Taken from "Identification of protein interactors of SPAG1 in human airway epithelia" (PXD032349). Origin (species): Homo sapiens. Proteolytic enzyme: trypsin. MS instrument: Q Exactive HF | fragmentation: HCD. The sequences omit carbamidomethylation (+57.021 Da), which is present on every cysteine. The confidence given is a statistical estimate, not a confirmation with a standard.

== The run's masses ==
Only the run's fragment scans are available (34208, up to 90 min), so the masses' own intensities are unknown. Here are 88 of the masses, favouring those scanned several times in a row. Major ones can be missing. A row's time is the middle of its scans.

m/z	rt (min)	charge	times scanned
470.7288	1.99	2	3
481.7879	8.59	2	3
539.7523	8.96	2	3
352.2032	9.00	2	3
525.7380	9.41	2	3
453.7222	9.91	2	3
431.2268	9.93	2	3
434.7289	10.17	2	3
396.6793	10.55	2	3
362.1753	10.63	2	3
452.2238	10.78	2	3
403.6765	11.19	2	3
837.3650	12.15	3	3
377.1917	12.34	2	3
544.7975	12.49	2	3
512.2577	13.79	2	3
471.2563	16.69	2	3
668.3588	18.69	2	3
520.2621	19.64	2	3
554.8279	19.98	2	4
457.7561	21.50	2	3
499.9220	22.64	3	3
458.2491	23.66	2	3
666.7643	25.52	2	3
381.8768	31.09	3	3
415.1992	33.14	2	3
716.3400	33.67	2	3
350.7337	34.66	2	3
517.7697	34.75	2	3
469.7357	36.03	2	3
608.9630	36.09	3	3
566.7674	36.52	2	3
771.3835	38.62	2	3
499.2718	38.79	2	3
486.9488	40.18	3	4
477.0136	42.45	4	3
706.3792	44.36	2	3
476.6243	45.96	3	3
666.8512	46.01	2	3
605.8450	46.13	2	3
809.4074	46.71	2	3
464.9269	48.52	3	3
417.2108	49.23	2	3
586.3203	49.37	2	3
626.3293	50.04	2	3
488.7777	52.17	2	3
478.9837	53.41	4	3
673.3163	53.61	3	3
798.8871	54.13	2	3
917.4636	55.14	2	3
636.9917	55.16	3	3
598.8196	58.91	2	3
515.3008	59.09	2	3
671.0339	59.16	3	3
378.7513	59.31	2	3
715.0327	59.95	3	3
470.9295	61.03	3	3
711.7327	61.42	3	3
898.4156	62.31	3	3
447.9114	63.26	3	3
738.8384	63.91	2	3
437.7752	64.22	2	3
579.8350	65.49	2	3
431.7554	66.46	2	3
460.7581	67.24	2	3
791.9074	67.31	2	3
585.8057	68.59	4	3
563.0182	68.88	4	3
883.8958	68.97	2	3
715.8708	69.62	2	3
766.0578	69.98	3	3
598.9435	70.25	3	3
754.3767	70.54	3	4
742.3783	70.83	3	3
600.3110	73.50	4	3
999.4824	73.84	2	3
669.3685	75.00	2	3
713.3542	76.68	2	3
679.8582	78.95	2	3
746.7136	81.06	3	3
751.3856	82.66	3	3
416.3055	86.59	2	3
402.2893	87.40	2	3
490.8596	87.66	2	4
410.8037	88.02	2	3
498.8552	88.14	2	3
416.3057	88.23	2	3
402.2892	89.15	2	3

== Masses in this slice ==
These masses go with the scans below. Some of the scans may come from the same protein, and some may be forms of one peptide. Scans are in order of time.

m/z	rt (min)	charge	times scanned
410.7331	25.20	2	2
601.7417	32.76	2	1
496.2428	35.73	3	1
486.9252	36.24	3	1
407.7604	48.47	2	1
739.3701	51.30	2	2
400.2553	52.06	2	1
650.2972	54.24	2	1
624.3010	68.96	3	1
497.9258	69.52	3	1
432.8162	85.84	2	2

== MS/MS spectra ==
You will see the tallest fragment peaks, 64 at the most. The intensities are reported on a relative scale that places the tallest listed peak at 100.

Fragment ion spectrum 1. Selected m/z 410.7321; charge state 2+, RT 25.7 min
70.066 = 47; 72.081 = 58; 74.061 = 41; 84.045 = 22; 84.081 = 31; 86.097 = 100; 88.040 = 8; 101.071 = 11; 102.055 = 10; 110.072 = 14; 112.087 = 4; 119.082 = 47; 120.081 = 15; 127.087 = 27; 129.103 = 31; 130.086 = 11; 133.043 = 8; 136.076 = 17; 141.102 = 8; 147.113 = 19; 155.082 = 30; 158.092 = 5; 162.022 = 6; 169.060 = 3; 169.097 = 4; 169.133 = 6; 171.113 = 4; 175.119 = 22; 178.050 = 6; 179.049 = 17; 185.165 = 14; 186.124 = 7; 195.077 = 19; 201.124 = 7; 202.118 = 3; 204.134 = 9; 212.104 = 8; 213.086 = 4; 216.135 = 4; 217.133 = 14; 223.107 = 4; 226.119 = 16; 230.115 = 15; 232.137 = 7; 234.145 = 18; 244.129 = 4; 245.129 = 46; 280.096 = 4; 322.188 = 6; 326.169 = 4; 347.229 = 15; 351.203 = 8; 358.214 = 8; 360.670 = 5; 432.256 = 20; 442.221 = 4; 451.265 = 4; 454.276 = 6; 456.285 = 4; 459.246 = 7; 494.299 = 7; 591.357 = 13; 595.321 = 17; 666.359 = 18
Annotated peaks: {"147.113": "y1", "234.145": "y2", "347.229": "y3", "494.299": "y4", "591.357": "y5", "230.115": "b2", "129.103": "y1-18", "130.086": "y1-17", "216.135": "y2-18", "351.203": "y6-18^2", "212.104": "b2-18", "213.086": "b2-17", "74.061": "a1", "202.118": "a2", "358.214": "internal-PFI", "70.066": "immonium P", "84.045": "immonium Q-17", "84.081": "immonium K-17", "86.097": "immonium L/I", "101.071": "immonium Q", "120.081": "immonium F"}
Candidate: TQPFISK 99%
Probably co-isolated: GPAYGLSR/2 at m/z 410.72, with b2 155.082, y1 175.119, b3 226.119, y4 432.256, y5 595.321, y6 666.359

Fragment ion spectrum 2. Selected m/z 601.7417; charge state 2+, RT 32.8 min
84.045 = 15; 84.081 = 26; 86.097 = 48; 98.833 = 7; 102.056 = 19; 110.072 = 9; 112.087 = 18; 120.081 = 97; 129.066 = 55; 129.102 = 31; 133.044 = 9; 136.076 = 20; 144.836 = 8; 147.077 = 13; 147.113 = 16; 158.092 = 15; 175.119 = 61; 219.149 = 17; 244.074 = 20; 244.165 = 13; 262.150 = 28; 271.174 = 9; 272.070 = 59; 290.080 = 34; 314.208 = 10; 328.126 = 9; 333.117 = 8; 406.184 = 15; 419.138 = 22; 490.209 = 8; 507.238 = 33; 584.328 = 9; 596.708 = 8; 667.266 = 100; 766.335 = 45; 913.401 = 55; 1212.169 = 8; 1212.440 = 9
Annotated peaks: {"175.119": "y1", "406.184": "y3", "507.238": "y4", "667.266": "y5", "766.335": "y6", "913.401": "y7", "290.080": "b2", "158.092": "y1-17", "490.209": "y4-17", "272.070": "b2-18", "419.138": "b3-18", "102.056": "a1", "84.045": "immonium E-18", "112.087": "immonium R-17", "120.081": "immonium F", "133.044": "immonium C(cam)"}
Candidate: ECFVCTACR 99%

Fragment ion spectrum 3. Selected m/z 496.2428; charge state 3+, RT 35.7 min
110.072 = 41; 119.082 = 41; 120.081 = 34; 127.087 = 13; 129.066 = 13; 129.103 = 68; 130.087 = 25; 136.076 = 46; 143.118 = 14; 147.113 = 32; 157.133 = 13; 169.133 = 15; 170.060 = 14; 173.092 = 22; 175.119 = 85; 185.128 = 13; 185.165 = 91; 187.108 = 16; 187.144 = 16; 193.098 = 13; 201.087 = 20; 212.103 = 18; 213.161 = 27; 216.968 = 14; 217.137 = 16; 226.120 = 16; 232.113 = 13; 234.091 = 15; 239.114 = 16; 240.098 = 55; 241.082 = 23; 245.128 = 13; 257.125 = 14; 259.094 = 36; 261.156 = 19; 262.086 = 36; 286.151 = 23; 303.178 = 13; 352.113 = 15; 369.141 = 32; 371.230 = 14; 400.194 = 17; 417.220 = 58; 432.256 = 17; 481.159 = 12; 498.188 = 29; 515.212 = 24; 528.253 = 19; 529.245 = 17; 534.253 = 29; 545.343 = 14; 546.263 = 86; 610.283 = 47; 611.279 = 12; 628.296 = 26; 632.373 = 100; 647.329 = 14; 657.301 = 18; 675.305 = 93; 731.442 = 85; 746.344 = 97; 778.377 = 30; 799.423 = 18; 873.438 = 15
Annotated peaks: {"175.119": "y1", "303.178": "y2", "417.220": "y3", "546.263": "y4", "675.305": "y5", "746.344": "y6", "257.125": "b2", "515.212": "b4", "628.296": "b5", "286.151": "y2-17", "400.194": "y3-17", "528.253": "y4-18", "657.301": "y5-18", "239.114": "b2-18", "240.098": "b2-17", "369.141": "b3-17", "498.188": "b4-17", "610.283": "b5-18", "157.133": "internal-LA-28", "173.092": "internal-AE-28", "185.128": "internal-LA", "201.087": "internal-AE", "241.082": "internal-EE-18", "259.094": "internal-EE"}
Candidate: QQEELLAEENQR 99%

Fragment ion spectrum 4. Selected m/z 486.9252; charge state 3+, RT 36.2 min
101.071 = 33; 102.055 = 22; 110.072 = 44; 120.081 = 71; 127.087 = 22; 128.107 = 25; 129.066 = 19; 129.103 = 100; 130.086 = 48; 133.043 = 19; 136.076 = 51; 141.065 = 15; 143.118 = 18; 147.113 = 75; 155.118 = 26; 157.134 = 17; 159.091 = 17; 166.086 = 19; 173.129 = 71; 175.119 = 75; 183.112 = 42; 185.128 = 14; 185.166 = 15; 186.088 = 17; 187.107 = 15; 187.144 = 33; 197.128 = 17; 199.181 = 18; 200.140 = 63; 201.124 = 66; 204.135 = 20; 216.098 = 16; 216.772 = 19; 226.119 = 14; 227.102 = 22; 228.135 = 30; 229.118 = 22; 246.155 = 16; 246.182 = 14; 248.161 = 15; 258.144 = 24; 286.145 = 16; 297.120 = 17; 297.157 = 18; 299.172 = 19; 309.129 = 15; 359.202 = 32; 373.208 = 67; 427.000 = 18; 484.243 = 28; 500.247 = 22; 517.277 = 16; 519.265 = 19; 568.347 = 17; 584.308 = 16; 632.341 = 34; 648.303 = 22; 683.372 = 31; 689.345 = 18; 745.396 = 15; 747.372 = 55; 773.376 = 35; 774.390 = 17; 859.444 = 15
Annotated peaks: {"147.113": "y1", "373.208": "y3", "648.303": "y5", "747.372": "y6", "187.107": "b2", "500.247": "b5", "129.103": "y1-18", "130.086": "y1-17", "258.144": "y2-18", "484.243": "y4-17", "584.308": "y5-64", "683.372": "y6-64", "297.157": "b3-18", "299.172": "internal-GQL", "101.071": "immonium Q", "102.055": "immonium E"}
Candidate: VSQGQLVVM[Oxidation]QPEK 99%

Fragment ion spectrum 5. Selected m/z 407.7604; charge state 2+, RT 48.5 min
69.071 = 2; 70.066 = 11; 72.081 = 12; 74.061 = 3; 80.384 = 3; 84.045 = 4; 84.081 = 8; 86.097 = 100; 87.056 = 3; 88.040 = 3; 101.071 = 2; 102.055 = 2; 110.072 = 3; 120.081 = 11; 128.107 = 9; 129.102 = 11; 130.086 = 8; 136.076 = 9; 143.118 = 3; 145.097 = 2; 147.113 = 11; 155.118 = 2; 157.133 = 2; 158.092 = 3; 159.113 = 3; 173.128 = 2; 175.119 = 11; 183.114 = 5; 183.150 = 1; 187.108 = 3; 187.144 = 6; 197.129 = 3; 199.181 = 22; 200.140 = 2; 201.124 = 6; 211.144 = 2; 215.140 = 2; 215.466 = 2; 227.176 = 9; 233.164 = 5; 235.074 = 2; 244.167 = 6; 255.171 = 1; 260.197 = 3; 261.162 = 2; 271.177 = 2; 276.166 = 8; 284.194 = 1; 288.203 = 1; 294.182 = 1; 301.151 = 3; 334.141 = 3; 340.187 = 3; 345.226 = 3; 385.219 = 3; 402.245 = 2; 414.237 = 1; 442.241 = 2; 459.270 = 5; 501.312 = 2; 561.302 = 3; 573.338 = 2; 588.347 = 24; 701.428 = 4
Annotated peaks: {"175.119": "y1", "288.203": "y2", "402.245": "y3", "501.312": "y4", "588.347": "y5", "701.428": "y6", "227.176": "b2", "158.092": "y1-17", "271.177": "y2-17", "385.219": "y3-17", "199.181": "a2", "159.113": "internal-SV-28", "173.128": "internal-LS-28", "183.114": "internal-LS-18", "187.108": "internal-SV", "201.124": "internal-LS", "301.151": "internal-SVN", "414.237": "internal-LSVN", "72.081": "immonium V", "86.097": "immonium L/I", "87.056": "immonium N"}
Candidate: LLSVNIR 99%

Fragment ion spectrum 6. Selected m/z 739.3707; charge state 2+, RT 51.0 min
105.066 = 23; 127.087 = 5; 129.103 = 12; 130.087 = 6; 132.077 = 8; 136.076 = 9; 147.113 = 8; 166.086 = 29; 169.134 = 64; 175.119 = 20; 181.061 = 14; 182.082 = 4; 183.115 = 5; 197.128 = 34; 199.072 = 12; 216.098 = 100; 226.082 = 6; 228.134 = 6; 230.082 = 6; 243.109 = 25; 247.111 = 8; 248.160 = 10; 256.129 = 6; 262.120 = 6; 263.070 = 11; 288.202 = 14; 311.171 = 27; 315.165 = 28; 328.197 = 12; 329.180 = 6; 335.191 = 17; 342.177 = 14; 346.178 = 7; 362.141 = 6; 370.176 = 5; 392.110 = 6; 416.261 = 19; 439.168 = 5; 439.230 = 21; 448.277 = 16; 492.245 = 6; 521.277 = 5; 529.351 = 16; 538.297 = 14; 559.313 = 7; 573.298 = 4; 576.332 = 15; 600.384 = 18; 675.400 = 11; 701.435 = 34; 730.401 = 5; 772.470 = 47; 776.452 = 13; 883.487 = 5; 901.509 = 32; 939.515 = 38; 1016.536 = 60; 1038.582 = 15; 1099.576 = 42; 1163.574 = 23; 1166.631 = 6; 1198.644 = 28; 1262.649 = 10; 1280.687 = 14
Annotated peaks: {"175.119": "y1", "288.202": "y2", "416.261": "y3", "529.351": "y4", "600.384": "y5", "701.435": "y6", "772.470": "y7", "901.509": "y8", "1016.536": "y9", "1163.574": "y10", "1262.649": "y11", "216.098": "b2", "315.165": "b3", "883.487": "y8-18", "1099.576": "y10-64", "1198.644": "y11-64", "199.072": "b2-17", "362.141": "internal-VM[Oxidation]D", "392.110": "internal-M[Oxidation]DE"}
Candidate: SQVM[Oxidation]DEATALQLR 99%

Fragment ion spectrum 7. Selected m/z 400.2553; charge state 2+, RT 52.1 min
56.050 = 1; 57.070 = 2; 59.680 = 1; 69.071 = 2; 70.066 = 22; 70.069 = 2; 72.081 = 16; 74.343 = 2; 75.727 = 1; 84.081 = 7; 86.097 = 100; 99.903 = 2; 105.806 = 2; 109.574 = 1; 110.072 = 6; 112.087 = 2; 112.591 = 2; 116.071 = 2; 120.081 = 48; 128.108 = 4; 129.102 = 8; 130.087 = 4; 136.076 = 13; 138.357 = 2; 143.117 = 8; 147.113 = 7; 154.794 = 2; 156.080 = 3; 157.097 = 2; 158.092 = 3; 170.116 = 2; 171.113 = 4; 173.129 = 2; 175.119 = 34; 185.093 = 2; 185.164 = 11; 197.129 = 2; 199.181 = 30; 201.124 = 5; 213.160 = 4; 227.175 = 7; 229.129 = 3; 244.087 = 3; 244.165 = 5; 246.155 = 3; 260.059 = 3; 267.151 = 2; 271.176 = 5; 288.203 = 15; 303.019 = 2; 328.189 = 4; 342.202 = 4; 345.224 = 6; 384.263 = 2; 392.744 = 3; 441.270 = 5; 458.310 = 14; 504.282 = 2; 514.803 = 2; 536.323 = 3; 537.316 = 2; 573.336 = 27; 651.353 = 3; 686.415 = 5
Annotated peaks: {"175.119": "y1", "246.155": "y2", "345.224": "y3", "458.310": "y4", "573.336": "y5", "686.415": "y6", "227.175": "b2", "342.202": "b3", "158.092": "y1-17", "229.129": "y2-17", "199.181": "a2", "143.117": "internal-VA-28", "171.113": "internal-VA", "185.164": "internal-IV-28", "213.160": "internal-IV", "328.189": "internal-DIV", "441.270": "internal-LDIV", "72.081": "immonium V", "86.097": "immonium L/I", "112.087": "immonium R-17"}
Candidate: LLDIVAR 90%

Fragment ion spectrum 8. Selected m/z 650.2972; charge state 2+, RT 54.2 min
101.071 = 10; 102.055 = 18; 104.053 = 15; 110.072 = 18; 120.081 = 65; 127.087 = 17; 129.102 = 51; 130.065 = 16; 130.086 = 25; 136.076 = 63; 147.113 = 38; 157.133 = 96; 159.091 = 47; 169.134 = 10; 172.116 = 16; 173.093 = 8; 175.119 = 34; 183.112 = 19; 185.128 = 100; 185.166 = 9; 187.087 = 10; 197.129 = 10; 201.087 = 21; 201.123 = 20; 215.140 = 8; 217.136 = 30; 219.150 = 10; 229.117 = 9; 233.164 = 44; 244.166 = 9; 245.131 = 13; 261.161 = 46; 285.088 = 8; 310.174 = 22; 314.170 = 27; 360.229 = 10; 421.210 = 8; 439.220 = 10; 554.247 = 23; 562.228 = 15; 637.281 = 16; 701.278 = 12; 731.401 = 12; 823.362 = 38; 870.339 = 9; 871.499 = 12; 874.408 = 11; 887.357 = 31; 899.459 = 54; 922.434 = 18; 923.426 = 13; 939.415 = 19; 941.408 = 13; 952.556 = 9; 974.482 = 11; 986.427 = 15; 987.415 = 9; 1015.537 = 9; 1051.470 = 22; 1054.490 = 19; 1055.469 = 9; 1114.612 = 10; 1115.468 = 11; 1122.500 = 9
Annotated peaks: {"147.113": "y1", "310.174": "y2", "439.220": "y3", "554.247": "y4", "701.278": "y5", "887.357": "y6", "986.427": "y7", "1115.468": "y8", "185.128": "b2", "314.170": "b3", "129.102": "y1-18", "130.086": "y1-17", "421.210": "y3-18", "637.281": "y5-64", "823.362": "y6-64", "870.339": "y6-17", "922.434": "y7-64", "1051.470": "y8-64", "1122.500": "y9-64", "157.133": "a2", "562.228": "internal-EVWM[Oxidation]", "102.055": "immonium E", "104.053": "immonium M", "136.076": "immonium Y", "159.091": "immonium W"}
Candidate: LAEVWM[Oxidation]DEYK 99%

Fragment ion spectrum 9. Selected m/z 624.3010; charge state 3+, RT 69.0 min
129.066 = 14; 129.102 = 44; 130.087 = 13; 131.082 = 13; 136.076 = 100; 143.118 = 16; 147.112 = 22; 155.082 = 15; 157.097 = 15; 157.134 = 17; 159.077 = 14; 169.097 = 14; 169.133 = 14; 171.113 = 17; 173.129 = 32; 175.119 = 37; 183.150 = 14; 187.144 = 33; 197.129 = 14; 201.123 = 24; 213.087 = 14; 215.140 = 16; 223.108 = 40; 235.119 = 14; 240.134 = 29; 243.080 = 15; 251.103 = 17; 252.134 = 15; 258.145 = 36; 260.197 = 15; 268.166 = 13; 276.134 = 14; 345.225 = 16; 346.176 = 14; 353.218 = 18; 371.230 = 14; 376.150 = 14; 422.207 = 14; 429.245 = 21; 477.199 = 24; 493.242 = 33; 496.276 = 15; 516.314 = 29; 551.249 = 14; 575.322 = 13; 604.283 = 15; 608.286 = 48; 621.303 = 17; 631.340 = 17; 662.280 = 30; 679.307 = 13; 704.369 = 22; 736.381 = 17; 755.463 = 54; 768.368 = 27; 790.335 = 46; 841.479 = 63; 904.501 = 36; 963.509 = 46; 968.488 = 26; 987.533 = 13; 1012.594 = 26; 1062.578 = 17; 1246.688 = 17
Annotated peaks: {"147.112": "y1", "422.207": "y3", "493.242": "y4", "621.303": "y5", "768.368": "y6", "968.488": "y8", "213.087": "b2", "376.150": "b3", "477.199": "b4", "662.280": "b6", "790.335": "b7", "129.102": "y1-18", "130.087": "y1-17", "258.145": "y2-17", "429.245": "y4-64", "604.283": "y5-17", "704.369": "y6-64", "136.076": "immonium Y"}
Candidate: DPYTGQQISLFQAM[Oxidation]QK 90%

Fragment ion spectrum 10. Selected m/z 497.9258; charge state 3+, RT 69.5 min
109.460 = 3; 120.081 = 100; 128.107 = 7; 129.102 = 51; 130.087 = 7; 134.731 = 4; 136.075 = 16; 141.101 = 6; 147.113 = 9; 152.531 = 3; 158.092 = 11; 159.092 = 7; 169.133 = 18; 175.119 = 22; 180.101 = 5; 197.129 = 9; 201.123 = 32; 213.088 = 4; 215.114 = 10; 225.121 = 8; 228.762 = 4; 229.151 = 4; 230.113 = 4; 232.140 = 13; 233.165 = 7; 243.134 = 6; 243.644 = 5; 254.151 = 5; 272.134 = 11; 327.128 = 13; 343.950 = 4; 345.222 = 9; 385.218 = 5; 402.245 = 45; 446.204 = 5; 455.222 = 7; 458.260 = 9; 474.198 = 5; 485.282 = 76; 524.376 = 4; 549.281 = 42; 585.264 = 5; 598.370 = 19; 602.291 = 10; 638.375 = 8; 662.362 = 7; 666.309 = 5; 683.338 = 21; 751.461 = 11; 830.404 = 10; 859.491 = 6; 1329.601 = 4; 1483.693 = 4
Annotated peaks: {"175.119": "y1", "232.140": "y2", "345.222": "y3", "402.245": "y4", "549.281": "y5", "662.362": "y6", "683.338": "b6", "830.404": "b7", "158.092": "y1-17", "215.114": "y2-17", "385.218": "y4-17", "485.282": "y5-64", "598.370": "y6-64", "666.309": "b6-17", "201.123": "a2", "213.088": "internal-PD", "327.128": "internal-PDN", "455.222": "internal-KPDN", "474.198": "internal-PDNF", "120.081": "immonium F"}
Candidate: DIKPDNFLM[Oxidation]GIGR 99%

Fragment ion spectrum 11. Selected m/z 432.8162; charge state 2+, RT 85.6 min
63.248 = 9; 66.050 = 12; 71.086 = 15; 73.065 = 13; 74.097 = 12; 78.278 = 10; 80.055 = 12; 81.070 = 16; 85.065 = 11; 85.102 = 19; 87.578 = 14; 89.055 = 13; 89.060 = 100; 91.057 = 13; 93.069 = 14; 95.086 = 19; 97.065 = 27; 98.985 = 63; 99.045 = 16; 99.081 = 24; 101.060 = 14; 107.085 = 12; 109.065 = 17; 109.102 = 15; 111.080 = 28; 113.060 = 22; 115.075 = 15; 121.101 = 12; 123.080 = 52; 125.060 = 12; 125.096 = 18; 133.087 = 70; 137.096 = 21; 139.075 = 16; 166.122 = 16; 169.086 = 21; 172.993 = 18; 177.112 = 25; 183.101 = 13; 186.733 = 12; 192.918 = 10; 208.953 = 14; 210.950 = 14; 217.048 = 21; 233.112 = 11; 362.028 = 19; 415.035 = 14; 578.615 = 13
Annotated peaks: nothing assigned
Candidate: no peptide assigned

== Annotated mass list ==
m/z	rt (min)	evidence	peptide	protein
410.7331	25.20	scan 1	TQPFISK	SRP54
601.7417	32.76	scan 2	ECFVCTACR	FHL2
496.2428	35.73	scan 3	QQEELLAEENQR	PLEC
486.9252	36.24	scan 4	VSQGQLVVM[Oxidation]QPEK	PDIA4
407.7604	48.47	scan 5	LLSVNIR	EPRS1
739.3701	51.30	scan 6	SQVM[Oxidation]DEATALQLR	PLEC
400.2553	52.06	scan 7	LLDIVAR	TRAP1
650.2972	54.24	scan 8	LAEVWM[Oxidation]DEYK	GALNT3
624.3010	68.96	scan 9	DPYTGQQISLFQAM[Oxidation]QK	PLEC (or a close relative)
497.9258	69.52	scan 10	DIKPDNFLM[Oxidation]GIGR	CSNK1A1
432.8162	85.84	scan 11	unlabelled	-

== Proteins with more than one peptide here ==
- Scans 3, 6 and 9: 3 peptides of Plectin (PLEC, Q15149). These scans cover residues 2719-2730, 2916-2931 and 4037-4049 of its 4684 residues. 1 of the peptides could also come from a close relative.